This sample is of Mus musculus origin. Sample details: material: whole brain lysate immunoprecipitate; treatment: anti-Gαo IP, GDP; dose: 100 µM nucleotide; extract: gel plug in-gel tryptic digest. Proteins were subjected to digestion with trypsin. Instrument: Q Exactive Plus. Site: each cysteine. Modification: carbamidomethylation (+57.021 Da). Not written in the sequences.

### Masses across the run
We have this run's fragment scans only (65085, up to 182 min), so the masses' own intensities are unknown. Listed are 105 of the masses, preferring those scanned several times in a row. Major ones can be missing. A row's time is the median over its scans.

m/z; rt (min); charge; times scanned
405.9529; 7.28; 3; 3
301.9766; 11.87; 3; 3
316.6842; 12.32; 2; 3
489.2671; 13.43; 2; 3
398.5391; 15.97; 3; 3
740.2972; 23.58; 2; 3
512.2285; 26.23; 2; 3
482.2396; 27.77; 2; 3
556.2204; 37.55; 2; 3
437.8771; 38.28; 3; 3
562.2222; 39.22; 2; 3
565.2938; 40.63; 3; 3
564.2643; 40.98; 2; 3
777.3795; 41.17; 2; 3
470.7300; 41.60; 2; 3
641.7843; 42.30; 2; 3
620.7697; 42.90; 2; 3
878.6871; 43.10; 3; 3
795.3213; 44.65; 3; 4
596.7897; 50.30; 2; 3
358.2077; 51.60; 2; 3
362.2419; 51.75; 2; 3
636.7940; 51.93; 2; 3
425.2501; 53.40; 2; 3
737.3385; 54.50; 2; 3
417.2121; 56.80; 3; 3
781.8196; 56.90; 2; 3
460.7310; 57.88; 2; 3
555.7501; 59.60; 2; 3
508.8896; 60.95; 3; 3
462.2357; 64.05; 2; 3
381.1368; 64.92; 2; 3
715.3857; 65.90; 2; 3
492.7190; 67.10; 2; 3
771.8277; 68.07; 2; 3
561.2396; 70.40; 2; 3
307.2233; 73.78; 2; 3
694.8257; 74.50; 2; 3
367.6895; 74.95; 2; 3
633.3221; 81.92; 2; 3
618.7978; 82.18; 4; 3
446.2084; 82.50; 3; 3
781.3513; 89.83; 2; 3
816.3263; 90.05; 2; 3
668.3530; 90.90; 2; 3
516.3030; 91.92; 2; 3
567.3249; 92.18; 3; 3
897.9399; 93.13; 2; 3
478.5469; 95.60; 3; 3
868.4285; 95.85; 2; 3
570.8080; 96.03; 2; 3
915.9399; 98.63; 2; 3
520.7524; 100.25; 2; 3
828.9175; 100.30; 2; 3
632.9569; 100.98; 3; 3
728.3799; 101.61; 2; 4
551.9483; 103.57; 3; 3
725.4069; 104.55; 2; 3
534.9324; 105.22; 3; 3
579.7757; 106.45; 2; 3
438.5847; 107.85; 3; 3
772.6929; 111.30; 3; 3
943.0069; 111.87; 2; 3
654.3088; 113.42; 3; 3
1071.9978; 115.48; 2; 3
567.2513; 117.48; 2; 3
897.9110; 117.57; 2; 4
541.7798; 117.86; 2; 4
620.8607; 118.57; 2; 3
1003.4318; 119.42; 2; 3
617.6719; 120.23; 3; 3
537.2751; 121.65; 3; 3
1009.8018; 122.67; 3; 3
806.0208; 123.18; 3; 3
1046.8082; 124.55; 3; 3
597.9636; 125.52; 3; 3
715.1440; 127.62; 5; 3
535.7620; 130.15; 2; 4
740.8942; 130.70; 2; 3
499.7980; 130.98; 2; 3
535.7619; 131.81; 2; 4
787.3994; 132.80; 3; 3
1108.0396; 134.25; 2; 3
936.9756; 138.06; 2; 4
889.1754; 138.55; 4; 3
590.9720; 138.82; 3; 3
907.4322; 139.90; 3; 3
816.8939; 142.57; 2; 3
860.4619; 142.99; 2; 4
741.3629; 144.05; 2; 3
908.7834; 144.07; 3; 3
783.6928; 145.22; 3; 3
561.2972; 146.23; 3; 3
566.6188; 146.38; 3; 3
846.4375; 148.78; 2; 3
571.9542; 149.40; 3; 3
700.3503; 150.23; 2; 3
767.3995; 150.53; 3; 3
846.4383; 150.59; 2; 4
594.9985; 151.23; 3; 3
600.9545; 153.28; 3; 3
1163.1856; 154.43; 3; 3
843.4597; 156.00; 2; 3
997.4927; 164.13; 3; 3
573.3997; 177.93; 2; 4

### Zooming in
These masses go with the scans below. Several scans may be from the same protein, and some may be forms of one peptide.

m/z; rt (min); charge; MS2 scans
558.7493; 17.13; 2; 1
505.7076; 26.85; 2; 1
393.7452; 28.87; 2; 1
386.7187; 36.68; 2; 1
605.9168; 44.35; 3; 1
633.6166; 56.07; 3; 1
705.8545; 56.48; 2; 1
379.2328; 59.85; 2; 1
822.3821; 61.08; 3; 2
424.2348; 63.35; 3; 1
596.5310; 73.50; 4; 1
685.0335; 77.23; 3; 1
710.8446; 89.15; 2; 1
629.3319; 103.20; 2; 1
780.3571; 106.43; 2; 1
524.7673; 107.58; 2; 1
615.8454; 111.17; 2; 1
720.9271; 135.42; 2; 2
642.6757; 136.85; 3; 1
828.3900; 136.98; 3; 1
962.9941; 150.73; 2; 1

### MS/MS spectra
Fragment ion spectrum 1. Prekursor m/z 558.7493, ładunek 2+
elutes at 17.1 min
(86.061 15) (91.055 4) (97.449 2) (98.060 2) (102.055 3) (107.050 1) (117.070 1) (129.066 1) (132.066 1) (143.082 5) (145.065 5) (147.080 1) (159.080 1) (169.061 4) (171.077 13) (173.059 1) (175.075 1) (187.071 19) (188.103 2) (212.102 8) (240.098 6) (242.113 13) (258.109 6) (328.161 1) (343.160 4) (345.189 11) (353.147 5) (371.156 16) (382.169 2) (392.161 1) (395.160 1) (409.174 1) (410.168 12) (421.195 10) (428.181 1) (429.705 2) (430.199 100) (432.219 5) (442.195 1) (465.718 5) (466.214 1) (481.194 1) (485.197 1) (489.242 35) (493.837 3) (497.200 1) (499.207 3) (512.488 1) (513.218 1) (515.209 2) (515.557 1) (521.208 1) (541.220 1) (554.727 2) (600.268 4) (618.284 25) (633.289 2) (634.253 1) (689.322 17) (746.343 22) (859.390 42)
Top hit: EGSPGAEGSP(ox)GR
Posterior probability: 0.70
Alternatives: none found
Fragment ions:
m/z 345.189: y3
m/z 432.219: y4
m/z 489.242: y5
m/z 618.284: y6
m/z 689.322: y7
m/z 746.343: y8
m/z 465.718: y10^2
m/z 187.071: b2
m/z 371.156: b4
m/z 428.181: b5
m/z 328.161: y3-NH3
m/z 600.268: y6-H2O
m/z 169.061: b2-H2O
m/z 353.147: b4-H2O
m/z 410.168: b5-H2O
m/z 102.055: a1
m/z 343.160: a4
m/z 129.066: int. GA
m/z 143.082: int. P(ox)G-CO
m/z 171.077: int. P(ox)G
m/z 240.098: int. GAE-H2O
m/z 242.113: int. GSP
m/z 258.109: int. GAE

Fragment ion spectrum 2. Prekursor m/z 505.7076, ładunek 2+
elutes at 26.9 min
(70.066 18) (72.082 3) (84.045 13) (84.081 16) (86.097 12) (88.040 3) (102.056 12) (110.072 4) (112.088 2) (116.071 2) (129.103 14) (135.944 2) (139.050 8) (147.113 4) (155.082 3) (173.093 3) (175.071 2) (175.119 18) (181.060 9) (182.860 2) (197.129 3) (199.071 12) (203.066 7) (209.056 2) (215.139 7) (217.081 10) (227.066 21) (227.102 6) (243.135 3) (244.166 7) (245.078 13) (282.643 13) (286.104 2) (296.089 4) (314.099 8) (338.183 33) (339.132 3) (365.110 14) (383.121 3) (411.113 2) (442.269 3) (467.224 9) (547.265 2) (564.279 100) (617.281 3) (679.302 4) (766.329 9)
Top hit: EDSDPEYR
Posterior probability: 0.99
Alternatives: none found
Fragment ions:
m/z 175.119: y1
m/z 338.183: y2
m/z 467.224: y3
m/z 564.279: y4
m/z 282.643: y4^2
m/z 679.302: y5
m/z 766.329: y6
m/z 245.078: b2
m/z 227.066: b2-H2O
m/z 314.099: b3-H2O
m/z 102.056: a1
m/z 217.081: a2
m/z 175.071: int. DS-CO
m/z 203.066: int. DS
m/z 227.102: int. PE
m/z 70.066: immonium P
m/z 84.045: immonium E-H2O
m/z 88.040: immonium D
m/z 112.088: immonium R-NH3

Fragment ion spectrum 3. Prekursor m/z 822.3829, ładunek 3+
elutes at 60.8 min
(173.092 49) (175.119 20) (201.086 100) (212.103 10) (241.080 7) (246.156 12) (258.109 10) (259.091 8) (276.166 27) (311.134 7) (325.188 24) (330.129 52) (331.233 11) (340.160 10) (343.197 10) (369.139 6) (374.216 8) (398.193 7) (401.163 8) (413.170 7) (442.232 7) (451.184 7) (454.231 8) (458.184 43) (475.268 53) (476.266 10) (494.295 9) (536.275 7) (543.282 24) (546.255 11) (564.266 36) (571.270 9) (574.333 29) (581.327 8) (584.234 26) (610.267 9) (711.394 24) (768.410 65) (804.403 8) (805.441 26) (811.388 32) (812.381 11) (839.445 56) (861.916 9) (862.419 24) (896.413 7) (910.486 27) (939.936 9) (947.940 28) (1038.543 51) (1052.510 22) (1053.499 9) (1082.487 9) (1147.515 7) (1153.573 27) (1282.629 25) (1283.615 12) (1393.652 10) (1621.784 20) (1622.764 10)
Top hit: AEEAGIGDTPNQEDQAAGHVTQAR
Posterior probability: 0.99
Alternatives: none found
Fragment ions:
m/z 175.119: y1
m/z 246.156: y2
m/z 374.216: y3
m/z 475.268: y4
m/z 574.333: y5
m/z 711.394: y6
m/z 768.410: y7
m/z 839.445: y8
m/z 910.486: y9
m/z 1038.543: y10
m/z 1153.573: y11
m/z 1282.629: y12
m/z 1621.784: y15
m/z 811.388: y15^2
m/z 861.916: y16^2
m/z 947.940: y18^2
m/z 201.086: b2
m/z 330.129: b3
m/z 401.163: b4
m/z 458.184: b5
m/z 571.270: b6
m/z 1393.652: y13-NH3
m/z 173.092: a2
m/z 212.103: int. PN
m/z 241.080: int. EE-H2O
m/z 258.109: int. QE
m/z 259.091: int. EE
m/z 340.160: int. PNQ
m/z 584.234: int. PNQED

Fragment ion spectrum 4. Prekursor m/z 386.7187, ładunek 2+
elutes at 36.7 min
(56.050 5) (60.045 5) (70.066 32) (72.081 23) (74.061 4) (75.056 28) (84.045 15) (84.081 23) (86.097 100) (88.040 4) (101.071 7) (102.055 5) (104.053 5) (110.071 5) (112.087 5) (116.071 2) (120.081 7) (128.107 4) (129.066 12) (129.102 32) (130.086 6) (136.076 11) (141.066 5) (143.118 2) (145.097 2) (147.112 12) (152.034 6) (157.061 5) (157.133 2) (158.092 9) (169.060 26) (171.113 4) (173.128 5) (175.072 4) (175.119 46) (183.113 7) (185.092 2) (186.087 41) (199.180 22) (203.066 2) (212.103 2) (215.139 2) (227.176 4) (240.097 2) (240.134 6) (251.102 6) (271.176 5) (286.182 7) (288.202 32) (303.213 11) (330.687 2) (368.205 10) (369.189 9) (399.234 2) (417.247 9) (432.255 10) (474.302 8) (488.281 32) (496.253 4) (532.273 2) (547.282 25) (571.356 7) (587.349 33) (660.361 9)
Top hit: GQVAELR
Posterior probability: 0.98
Alternatives: none found
Fragment ions:
m/z 175.119: y1
m/z 288.202: y2
m/z 417.247: y3
m/z 488.281: y4
m/z 587.349: y5
m/z 186.087: b2
m/z 271.176: y2-NH3
m/z 399.234: y3-H2O
m/z 169.060: b2-NH3
m/z 158.092: a2
m/z 143.118: int. VA-CO
m/z 171.113: int. VA
m/z 72.081: immonium V
m/z 84.045: immonium E-H2O
m/z 86.097: immonium L/I
m/z 101.071: immonium Q
m/z 102.055: immonium E
m/z 112.087: immonium R-NH3

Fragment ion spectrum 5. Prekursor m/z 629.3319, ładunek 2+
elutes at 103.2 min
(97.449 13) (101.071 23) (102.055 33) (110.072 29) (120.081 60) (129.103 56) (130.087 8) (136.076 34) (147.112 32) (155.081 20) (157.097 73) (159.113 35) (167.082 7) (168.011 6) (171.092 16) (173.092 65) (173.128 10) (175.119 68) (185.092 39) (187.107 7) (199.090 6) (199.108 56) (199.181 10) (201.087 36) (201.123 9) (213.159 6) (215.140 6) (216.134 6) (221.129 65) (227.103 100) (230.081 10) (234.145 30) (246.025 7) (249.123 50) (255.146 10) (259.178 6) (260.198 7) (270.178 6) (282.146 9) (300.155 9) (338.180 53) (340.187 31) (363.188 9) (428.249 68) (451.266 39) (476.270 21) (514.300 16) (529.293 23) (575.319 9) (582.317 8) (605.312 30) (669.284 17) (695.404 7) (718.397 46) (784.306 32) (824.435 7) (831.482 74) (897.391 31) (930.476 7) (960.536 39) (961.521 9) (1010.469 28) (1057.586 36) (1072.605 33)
Top hit: AEPEILELESK
Posterior probability: 0.99
Alternatives: none found
Fragment ions:
m/z 147.112: y1
m/z 234.145: y2
m/z 363.188: y3
m/z 476.270: y4
m/z 605.312: y5
m/z 718.397: y6
m/z 831.482: y7
m/z 960.536: y8
m/z 1057.586: y9
m/z 529.293: y9^2
m/z 201.087: b2
m/z 129.103: y1-H2O
m/z 130.087: y1-NH3
m/z 216.134: y2-H2O
m/z 173.092: a2
m/z 340.187: int. PEI
m/z 582.317: int. PEILE
m/z 102.055: immonium E

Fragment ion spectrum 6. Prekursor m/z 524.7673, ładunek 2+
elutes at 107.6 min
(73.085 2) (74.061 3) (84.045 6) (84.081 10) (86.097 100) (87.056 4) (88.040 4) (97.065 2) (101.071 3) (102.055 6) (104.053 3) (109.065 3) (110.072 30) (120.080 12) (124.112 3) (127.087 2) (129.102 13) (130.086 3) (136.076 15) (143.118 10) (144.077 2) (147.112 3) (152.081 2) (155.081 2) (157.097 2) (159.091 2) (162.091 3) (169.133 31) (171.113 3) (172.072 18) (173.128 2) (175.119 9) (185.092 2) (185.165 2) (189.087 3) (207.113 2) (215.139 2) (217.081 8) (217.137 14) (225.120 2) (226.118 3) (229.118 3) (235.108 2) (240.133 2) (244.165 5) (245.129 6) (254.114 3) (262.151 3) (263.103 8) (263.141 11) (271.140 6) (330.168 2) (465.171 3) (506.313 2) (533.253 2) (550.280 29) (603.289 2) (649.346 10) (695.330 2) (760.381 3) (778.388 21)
Top hit: NGVEVPFMR
Posterior probability: 0.99
Alternatives: none found
Fragment ions:
m/z 175.119: y1
m/z 550.280: y4
m/z 649.346: y5
m/z 778.388: y6
m/z 172.072: b2
m/z 271.140: b3
m/z 533.253: y4-NH3
m/z 760.381: y6-H2O
m/z 254.114: b3-NH3
m/z 87.056: a1
m/z 144.077: a2
m/z 84.045: immonium E-H2O
m/z 102.055: immonium E
m/z 104.053: immonium M
m/z 120.080: immonium F

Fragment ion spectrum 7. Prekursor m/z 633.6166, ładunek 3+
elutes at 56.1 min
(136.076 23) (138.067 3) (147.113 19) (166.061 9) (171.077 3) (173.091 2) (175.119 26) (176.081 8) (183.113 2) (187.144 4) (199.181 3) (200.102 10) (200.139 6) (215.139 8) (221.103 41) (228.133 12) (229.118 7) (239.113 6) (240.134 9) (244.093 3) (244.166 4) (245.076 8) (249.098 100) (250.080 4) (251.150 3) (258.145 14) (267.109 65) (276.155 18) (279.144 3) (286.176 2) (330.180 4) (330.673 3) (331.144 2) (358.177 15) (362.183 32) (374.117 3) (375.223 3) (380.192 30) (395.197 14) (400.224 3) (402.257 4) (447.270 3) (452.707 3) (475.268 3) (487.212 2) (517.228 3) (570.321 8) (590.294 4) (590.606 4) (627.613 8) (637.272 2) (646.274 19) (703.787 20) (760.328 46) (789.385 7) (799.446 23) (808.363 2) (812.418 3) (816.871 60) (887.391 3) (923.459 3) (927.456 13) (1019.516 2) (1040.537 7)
Top hit: EHLLDEEEDEEEARR
Posterior probability: 0.99
Alternatives: none found
Fragment ions:
m/z 175.119: y1
m/z 402.257: y3
m/z 330.673: y5^2
m/z 789.385: y6
m/z 395.197: y6^2
m/z 452.707: y7^2
m/z 517.228: y8^2
m/z 646.274: y10^2
m/z 703.787: y11^2
m/z 760.328: y12^2
m/z 816.871: y13^2
m/z 590.606: y14^3
m/z 267.109: b2
m/z 380.192: b3
m/z 887.391: y7-NH3
m/z 637.272: y10-H2O^2
m/z 808.363: y13-NH3^2
m/z 249.098: b2-H2O
m/z 362.183: b3-H2O
m/z 475.268: b4-H2O
m/z 590.294: b5-H2O
m/z 239.113: a2
m/z 627.613: prec-H2O^3
m/z 229.118: int. LD
m/z 245.076: int. DE
m/z 251.150: int. HL
m/z 374.117: int. DEE

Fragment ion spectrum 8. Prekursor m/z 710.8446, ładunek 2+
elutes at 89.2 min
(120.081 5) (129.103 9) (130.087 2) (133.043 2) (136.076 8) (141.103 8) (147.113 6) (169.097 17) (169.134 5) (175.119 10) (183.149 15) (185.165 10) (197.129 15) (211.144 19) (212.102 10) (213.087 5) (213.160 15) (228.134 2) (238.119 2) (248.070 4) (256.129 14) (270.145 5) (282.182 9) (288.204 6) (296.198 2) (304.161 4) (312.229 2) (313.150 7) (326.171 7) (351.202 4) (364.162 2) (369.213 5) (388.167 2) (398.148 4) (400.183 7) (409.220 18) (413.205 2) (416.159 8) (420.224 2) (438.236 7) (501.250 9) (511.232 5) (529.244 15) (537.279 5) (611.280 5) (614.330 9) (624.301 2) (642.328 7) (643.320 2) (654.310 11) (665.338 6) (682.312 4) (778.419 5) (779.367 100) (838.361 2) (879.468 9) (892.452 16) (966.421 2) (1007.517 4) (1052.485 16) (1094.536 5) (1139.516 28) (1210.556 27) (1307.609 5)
Top hit: LPASCLPASDSFR
Posterior probability: 0.99
Alternatives: none found
Fragment ions:
m/z 175.119: y1
m/z 409.220: y3
m/z 611.280: y5
m/z 682.312: y6
m/z 779.367: y7
m/z 892.452: y8
m/z 1052.485: y9
m/z 1139.516: y10
m/z 1210.556: y11
m/z 1307.609: y12
m/z 654.310: y12^2
m/z 211.144: b2
m/z 282.182: b3
m/z 369.213: b4
m/z 529.244: b5
m/z 642.328: b6
m/z 351.202: b4-H2O
m/z 511.232: b5-H2O
m/z 183.149: a2
m/z 501.250: a5
m/z 614.330: a6
m/z 141.103: int. PA-CO
m/z 169.097: int. PA
m/z 238.119: int. PAS-H2O
m/z 248.070: int. SC
m/z 256.129: int. PAS
m/z 416.159: int. PASC
m/z 120.081: immonium F
m/z 133.043: immonium C(cam)

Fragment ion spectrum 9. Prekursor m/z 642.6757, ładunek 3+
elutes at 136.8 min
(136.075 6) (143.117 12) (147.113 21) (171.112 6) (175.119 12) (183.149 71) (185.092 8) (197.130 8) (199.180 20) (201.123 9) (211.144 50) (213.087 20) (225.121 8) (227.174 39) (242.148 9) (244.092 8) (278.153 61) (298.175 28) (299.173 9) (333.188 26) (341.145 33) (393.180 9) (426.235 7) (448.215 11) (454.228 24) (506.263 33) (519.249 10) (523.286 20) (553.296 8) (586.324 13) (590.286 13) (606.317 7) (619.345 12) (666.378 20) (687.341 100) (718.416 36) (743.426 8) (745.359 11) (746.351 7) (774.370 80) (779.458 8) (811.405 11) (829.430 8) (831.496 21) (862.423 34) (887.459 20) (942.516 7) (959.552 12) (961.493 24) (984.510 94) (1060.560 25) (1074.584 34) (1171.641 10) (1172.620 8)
Top hit: QLANITMGLPLSPAADSAR
Posterior probability: 0.99
Alternatives: none found
Fragment ions:
m/z 175.119: y1
m/z 333.188: y3
m/z 448.215: y4
m/z 519.249: y5
m/z 590.286: y6
m/z 687.341: y7
m/z 774.370: y8
m/z 887.459: y9
m/z 984.510: y10
m/z 242.148: b2
m/z 829.430: b8
m/z 942.516: b9
m/z 225.121: b2-NH3
m/z 523.286: b5-NH3
m/z 811.405: b8-H2O
m/z 298.175: int. PLS
m/z 299.173: int. LAN

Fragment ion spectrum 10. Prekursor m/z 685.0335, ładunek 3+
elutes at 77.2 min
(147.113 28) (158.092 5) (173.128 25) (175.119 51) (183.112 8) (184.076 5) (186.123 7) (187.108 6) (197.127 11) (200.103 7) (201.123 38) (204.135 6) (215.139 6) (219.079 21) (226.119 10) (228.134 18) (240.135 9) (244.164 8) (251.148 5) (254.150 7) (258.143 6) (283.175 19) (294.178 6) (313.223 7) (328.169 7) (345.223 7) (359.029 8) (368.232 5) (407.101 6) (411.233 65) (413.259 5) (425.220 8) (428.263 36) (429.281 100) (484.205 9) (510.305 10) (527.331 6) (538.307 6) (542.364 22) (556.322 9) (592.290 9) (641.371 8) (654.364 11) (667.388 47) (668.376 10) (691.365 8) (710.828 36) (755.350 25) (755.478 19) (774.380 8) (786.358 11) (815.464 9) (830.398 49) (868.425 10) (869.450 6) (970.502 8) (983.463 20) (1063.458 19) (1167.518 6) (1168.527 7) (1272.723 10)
Top hit: ISVTNEHSESTLNVLPGKK
Posterior probability: 0.90
Alternatives: none found
Fragment ions:
m/z 147.113: y1
m/z 429.281: y4
m/z 542.364: y5
m/z 755.478: y7
m/z 1272.723: y12
m/z 970.502: y18^2
m/z 201.123: b2
m/z 868.425: b8
m/z 183.112: b2-H2O
m/z 1167.518: b11-H2O
m/z 1168.527: b11-NH3
m/z 173.128: a2
m/z 283.175: int. PGK

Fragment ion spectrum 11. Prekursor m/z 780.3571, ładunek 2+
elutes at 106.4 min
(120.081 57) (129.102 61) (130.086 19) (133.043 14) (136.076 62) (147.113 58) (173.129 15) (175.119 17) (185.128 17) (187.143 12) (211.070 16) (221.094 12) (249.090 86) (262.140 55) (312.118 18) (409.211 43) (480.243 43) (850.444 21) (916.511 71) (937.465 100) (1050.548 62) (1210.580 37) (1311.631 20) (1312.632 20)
Top hit: M(ox)TTCISLQEAFDK
Posterior probability: 0.99
Alternatives: none found
Fragment ions:
m/z 147.113: y1
m/z 262.140: y2
m/z 409.211: y3
m/z 480.243: y4
m/z 937.465: y8
m/z 1050.548: y9
m/z 1210.580: y10
m/z 1311.631: y11
m/z 249.090: b2
m/z 129.102: y1-H2O
m/z 130.086: y1-NH3
m/z 221.094: a2
m/z 120.081: immonium F
m/z 133.043: immonium C(cam)
m/z 1312.632: y11 iso1

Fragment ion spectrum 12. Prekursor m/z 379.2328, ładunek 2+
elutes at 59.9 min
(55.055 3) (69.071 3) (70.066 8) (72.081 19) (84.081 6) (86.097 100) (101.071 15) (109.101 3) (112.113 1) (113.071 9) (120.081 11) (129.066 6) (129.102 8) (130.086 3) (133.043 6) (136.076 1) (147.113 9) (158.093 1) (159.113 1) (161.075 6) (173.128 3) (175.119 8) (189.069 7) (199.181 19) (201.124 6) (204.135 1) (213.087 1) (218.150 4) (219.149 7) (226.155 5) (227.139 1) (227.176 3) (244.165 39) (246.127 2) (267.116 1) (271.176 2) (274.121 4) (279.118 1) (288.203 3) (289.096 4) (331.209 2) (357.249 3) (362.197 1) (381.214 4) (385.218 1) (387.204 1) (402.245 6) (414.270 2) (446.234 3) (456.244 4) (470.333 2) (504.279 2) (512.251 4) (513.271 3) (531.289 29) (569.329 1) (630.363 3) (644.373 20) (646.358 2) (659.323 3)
Top hit: no peptide assigned

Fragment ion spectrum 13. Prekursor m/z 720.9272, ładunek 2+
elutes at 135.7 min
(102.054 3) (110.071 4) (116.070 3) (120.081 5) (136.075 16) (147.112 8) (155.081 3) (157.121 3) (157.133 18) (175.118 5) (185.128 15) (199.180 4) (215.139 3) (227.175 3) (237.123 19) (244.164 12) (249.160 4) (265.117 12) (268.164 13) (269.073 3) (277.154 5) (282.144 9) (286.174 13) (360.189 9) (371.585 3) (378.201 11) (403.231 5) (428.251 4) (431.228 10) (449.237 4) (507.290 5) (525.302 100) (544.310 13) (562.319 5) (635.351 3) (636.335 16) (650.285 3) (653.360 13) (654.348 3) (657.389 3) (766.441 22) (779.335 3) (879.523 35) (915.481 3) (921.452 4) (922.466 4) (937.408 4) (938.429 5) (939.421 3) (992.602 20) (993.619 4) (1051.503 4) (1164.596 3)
Top hit: ALTYLLLQPPSPK
Posterior probability: 0.99
Alternatives: none found
Fragment ions:
m/z 147.112: y1
m/z 244.164: y2
m/z 428.251: y4
m/z 525.302: y5
m/z 653.360: y6
m/z 766.441: y7
m/z 879.523: y8
m/z 992.602: y9
m/z 185.128: b2
m/z 286.174: b3
m/z 449.237: b4
m/z 562.319: b5
m/z 507.290: y5-H2O
m/z 635.351: y6-H2O
m/z 636.335: y6-NH3
m/z 268.164: b3-H2O
m/z 431.228: b4-H2O
m/z 544.310: b5-H2O
m/z 657.389: b6-H2O
m/z 157.133: a2
m/z 199.180: int. LL-CO
m/z 215.139: int. LT
m/z 227.175: int. LL
m/z 237.123: int. TY-CO
m/z 249.160: int. YL-CO
m/z 265.117: int. TY
m/z 277.154: int. YL
m/z 282.144: int. PPS
m/z 360.189: int. LTY-H2O
m/z 378.201: int. LTY
m/z 136.075: immonium Y

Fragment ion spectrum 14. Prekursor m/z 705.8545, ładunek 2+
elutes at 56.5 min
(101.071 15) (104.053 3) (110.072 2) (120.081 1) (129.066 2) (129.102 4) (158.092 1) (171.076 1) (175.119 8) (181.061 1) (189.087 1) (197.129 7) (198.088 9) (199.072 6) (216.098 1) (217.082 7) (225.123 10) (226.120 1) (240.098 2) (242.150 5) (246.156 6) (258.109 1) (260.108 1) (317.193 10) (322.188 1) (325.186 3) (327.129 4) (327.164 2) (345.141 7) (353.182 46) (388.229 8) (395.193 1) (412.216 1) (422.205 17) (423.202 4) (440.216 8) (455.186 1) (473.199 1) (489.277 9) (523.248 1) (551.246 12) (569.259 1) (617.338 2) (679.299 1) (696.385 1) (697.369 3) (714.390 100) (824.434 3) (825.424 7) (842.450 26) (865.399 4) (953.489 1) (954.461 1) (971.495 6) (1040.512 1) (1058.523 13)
Top hit: (pyro)-QLQSEQPQTAAAR
Posterior probability: 0.99
Alternatives: none found
Fragment ions:
m/z 175.119: y1
m/z 246.156: y2
m/z 317.193: y3
m/z 388.229: y4
m/z 489.277: y5
m/z 617.338: y6
m/z 714.390: y7
m/z 842.450: y8
m/z 971.495: y9
m/z 1058.523: y10
m/z 225.123: b2
m/z 353.182: b3
m/z 440.216: b4
m/z 569.259: b5
m/z 158.092: y1-NH3
m/z 696.385: y7-H2O
m/z 697.369: y7-NH3
m/z 824.434: y8-H2O
m/z 825.424: y8-NH3
m/z 953.489: y9-H2O
m/z 954.461: y9-NH3
m/z 1040.512: y10-H2O
m/z 422.205: b4-H2O
m/z 551.246: b5-H2O
m/z 679.299: b6-H2O
m/z 197.129: a2
m/z 325.186: a3
m/z 412.216: a4
m/z 189.087: int. SE-CO
m/z 198.088: int. QS-H2O
m/z 199.072: int. SE-H2O
m/z 216.098: int. QS
m/z 217.082: int. SE
m/z 226.120: int. QP
m/z 240.098: int. EQ-H2O
m/z 242.150: int. LQ
m/z 258.109: int. EQ
m/z 327.129: int. QSE-H2O
m/z 327.164: int. PQT
m/z 345.141: int. QSE
m/z 473.199: int. QSEQ
m/z 101.071: immonium Q

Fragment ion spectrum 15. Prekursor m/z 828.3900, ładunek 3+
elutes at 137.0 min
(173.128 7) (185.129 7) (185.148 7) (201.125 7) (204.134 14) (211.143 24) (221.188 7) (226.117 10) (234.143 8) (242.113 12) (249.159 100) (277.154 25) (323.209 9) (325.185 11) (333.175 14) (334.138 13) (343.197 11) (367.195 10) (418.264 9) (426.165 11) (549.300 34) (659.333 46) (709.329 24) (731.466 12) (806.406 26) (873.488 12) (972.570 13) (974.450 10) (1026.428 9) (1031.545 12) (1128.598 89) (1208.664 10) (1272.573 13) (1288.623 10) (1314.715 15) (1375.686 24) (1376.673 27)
Top hit: IYSTAFDYFSCPPKFPTQGEK
Posterior probability: 0.90
Alternatives: none found
Fragment ions:
m/z 333.175: y3
m/z 659.333: y6
m/z 806.406: y7
m/z 1031.545: y9
m/z 1128.598: y10
m/z 1288.623: y11
m/z 974.450: y16^2
m/z 277.154: b2
m/z 249.159: a2
m/z 323.209: int. PPK
m/z 334.138: int. AFD
m/z 426.165: int. FDY

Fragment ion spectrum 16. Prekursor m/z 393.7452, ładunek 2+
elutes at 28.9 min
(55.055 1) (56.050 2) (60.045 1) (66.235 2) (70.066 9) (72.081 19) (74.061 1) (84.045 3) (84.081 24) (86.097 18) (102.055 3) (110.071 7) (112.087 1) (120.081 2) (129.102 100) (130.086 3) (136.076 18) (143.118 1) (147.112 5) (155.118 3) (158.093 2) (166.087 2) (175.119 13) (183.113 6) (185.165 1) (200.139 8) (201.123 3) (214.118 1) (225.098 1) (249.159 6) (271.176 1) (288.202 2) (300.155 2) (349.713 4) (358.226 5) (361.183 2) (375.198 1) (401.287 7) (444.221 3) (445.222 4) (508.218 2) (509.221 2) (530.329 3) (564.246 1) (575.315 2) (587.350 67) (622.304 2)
Top hit: AKGEILR
Posterior probability: 0.99
Alternatives: none found
Fragment ions:
m/z 175.119: y1
m/z 288.202: y2
m/z 401.287: y3
m/z 530.329: y4
m/z 587.350: y5
m/z 358.226: y6^2
m/z 200.139: b2
m/z 158.093: y1-NH3
m/z 271.176: y2-NH3
m/z 349.713: y6-NH3^2
m/z 183.113: b2-NH3
m/z 300.155: int. GEI
m/z 84.045: immonium E-H2O
m/z 84.081: immonium K-NH3
m/z 86.097: immonium L/I
m/z 102.055: immonium E
m/z 112.087: immonium R-NH3

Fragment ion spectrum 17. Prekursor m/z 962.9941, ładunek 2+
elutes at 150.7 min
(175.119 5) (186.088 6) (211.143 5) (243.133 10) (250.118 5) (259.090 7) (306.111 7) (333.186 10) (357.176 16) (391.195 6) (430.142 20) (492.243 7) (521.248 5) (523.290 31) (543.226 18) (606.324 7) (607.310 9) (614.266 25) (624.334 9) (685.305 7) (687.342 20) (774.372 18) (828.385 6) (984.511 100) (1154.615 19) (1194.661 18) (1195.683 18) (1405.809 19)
Compared with scan 9, this peptide measures about 1.03 Da lighter. Shared peaks include scan 9's y1, y3, y7, y8 and y10. Shifted by that mass: scan 9's b8 to 828.385.
Top hit: (pyro)-QLANITM(ox)GLPLSPAADSAR
Posterior probability: 0.99
Alternatives: none found
Fragment ions:
m/z 175.119: y1
m/z 333.186: y3
m/z 687.342: y7
m/z 774.372: y8
m/z 984.511: y10
m/z 1154.615: y12
m/z 523.290: b5
m/z 624.334: b6
m/z 828.385: b8
m/z 606.324: b6-H2O
m/z 607.310: b6-NH3
m/z 186.088: int. AN
m/z 211.143: int. LP
m/z 306.111: int. TM(ox)G

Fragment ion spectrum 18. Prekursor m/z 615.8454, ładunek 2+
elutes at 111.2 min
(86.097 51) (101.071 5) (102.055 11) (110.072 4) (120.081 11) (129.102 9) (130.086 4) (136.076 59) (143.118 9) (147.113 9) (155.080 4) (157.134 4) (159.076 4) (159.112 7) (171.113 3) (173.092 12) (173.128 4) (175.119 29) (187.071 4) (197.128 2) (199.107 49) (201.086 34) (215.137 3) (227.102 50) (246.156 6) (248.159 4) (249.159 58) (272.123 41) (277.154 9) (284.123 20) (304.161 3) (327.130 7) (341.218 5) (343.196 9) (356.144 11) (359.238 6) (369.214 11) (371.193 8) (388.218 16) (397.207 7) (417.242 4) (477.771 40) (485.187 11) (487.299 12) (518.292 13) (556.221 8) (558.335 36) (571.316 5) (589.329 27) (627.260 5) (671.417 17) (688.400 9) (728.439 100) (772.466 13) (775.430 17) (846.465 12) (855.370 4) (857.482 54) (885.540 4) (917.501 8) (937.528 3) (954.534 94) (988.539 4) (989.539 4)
Top hit: LYPEGLAQLAR
Posterior probability: 0.99
Alternatives: none found
Fragment ions:
m/z 175.119: y1
m/z 246.156: y2
m/z 359.238: y3
m/z 487.299: y4
m/z 558.335: y5
m/z 671.417: y6
m/z 728.439: y7
m/z 857.482: y8
m/z 954.534: y9
m/z 477.771: y9^2
m/z 277.154: b2
m/z 249.159: a2
m/z 143.118: int. GL-CO
m/z 159.076: int. EG-CO
m/z 171.113: int. GL
m/z 187.071: int. EG
m/z 199.107: int. PE-CO
m/z 227.102: int. PE
m/z 284.123: int. PEG
m/z 371.193: int. EGLA
m/z 397.207: int. PEGL
m/z 86.097: immonium L/I
m/z 101.071: immonium Q
m/z 102.055: immonium E
m/z 136.076: immonium Y

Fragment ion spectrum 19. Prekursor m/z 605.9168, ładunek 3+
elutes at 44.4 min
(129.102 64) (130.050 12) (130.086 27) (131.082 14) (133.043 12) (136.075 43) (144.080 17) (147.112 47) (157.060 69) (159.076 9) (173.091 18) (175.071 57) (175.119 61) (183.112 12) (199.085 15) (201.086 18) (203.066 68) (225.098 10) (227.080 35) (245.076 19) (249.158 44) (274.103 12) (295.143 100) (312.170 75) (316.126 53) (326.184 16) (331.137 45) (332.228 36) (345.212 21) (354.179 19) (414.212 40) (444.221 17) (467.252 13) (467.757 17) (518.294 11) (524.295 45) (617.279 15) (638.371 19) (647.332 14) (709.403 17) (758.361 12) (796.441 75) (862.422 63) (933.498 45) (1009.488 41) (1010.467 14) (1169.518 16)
Top hit: SDAEDECFSQEADGKK
Posterior probability: 0.99
Alternatives: none found
Fragment ions:
m/z 147.112: y1
m/z 332.228: y3
m/z 518.294: y5
m/z 647.332: y6
m/z 862.422: y8
m/z 1009.488: y9
m/z 1169.518: y10
m/z 203.066: b2
m/z 274.103: b3
m/z 129.102: y1-H2O
m/z 130.086: y1-NH3
m/z 758.361: y7-NH3
m/z 175.071: a2
m/z 133.043: immonium C(cam)
Probable co-eluting peptide: YIHSANVLHR, charge 2, m/z 605.33; its peaks: y1 175.119, b3 414.212, y5 638.371, y6 709.403, y7 796.441, y8 933.498

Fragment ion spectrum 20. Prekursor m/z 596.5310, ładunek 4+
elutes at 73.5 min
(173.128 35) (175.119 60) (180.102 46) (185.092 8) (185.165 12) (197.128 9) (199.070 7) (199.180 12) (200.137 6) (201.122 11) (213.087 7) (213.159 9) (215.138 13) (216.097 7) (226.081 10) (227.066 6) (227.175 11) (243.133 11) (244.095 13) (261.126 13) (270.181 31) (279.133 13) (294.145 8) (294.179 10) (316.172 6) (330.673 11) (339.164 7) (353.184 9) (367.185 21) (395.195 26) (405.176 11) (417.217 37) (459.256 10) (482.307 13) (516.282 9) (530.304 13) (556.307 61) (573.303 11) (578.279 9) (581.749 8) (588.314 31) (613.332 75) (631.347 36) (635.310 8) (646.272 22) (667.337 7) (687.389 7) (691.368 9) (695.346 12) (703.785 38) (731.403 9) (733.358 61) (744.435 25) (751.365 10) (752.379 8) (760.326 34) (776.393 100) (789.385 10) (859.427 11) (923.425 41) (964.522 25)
Compared with scan 7, this peptide measures about 484.27 Da heavier. The peaks in common include that scan's y1, y5^2, y6, y6^2, y10^2, y11^2 and y12^2. Shifted by that mass: that scan's b2 to 751.365 (b6 here).
Top hit: ENIKEHLLDEEEDEEEARR
Posterior probability: 0.99
Alternatives: none found
Fragment ions:
m/z 175.119: y1
m/z 330.673: y5^2
m/z 789.385: y6
m/z 395.195: y6^2
m/z 581.749: y9^2
m/z 646.272: y10^2
m/z 703.785: y11^2
m/z 760.326: y12^2
m/z 244.095: b2
m/z 751.365: b6
m/z 226.081: b2-H2O
m/z 227.066: b2-NH3
m/z 339.164: b3-H2O
m/z 733.358: b6-H2O
m/z 367.185: b6-H2O^2
m/z 216.097: a2

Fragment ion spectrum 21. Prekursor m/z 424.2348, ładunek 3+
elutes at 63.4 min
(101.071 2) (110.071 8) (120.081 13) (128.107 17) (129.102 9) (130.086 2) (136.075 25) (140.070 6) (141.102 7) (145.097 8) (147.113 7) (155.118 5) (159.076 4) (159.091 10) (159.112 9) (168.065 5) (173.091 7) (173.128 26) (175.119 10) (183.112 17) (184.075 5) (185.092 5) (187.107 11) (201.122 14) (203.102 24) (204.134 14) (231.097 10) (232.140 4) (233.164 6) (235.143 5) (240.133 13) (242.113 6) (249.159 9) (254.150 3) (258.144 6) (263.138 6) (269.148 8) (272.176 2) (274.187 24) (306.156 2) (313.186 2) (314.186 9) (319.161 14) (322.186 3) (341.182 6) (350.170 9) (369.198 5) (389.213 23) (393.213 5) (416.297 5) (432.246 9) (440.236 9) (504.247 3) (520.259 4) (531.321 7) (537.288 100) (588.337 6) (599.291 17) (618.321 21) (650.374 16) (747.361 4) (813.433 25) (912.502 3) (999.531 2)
Top hit: VTASVYIPAHGR
Posterior probability: 0.99
Alternatives: none found
Fragment ions:
m/z 175.119: y1
m/z 232.140: y2
m/z 369.198: y3
m/z 440.236: y4
m/z 537.288: y5
m/z 269.148: y5^2
m/z 650.374: y6
m/z 813.433: y7
m/z 912.502: y8
m/z 999.531: y9
m/z 201.122: b2
m/z 520.259: y5-NH3
m/z 183.112: b2-H2O
m/z 254.150: b3-H2O
m/z 341.182: b4-H2O
m/z 173.128: a2
m/z 145.097: int. TA-CO
m/z 159.076: int. AS
m/z 159.112: int. SV-CO
m/z 173.091: int. TA
m/z 187.107: int. SV
m/z 235.143: int. VY-CO
m/z 240.133: int. ASV-H2O
m/z 258.144: int. ASV
m/z 263.138: int. VY
m/z 306.156: int. PAH
m/z 350.170: int. SVY
m/z 110.071: immonium H
m/z 136.075: immonium Y

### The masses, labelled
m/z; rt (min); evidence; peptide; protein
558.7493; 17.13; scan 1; EGSPGAEGSP(ox)GR (uncertain); Col1a1, if the peptide is right
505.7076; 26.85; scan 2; EDSDPEYR; Wdr7
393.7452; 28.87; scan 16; AKGEILR; Wdr7
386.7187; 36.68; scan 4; GQVAELR; Ttc7b (or a close relative)
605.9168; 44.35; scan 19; SDAEDECFSQEADGKK; Pi4ka
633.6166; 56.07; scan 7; EHLLDEEEDEEEARR; Wdr7
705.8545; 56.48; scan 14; (pyro)-QLQSEQPQTAAAR; Atp6v1h
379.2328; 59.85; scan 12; unknown; -
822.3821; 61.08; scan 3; AEEAGIGDTPNQEDQAAGHVTQAR; a variant or close relative of Mapt
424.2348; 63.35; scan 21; VTASVYIPAHGR; Wdr7
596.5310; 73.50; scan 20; ENIKEHLLDEEEDEEEARR; Wdr7
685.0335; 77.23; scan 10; ISVTNEHSESTLNVLPGKK; Pi4ka
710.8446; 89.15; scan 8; LPASCLPASDSFR; Wdr7
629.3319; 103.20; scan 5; AEPEILELESK; Akap12
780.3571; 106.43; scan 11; M(ox)TTCISLQEAFDK; Wdr7
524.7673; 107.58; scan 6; NGVEVPFMR; Pi4ka
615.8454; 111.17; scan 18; LYPEGLAQLAR; Atp6v0d1
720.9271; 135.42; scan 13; ALTYLLLQPPSPK; Wdr7
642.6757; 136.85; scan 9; QLANITMGLPLSPAADSAR; Wdr7
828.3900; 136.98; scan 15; IYSTAFDYFSCPPKFPTQGEK; Pi4ka
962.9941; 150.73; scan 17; (pyro)-QLANITM(ox)GLPLSPAADSAR; Wdr7

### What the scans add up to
- Scans 2, 7, 8, 9, 11, 13, 16, 17, 20 and 21: 9 peptides of WD repeat-containing protein 7 (Wdr7, Q920I9). These scans cover residues 285-297, 373-385, 409-420, 752-770, 774-781, 1177-1189, 1234-1252 and 1301-1307 of its 1489 residues.
- Scans 6, 10, 15 and 19: 4 peptides of Phosphatidylinositol 4-kinase alpha (Pi4ka, E9Q3L2). These scans cover residues 541-559, 1245-1253, 1381-1401 and 1829-1844 of its 2105 residues.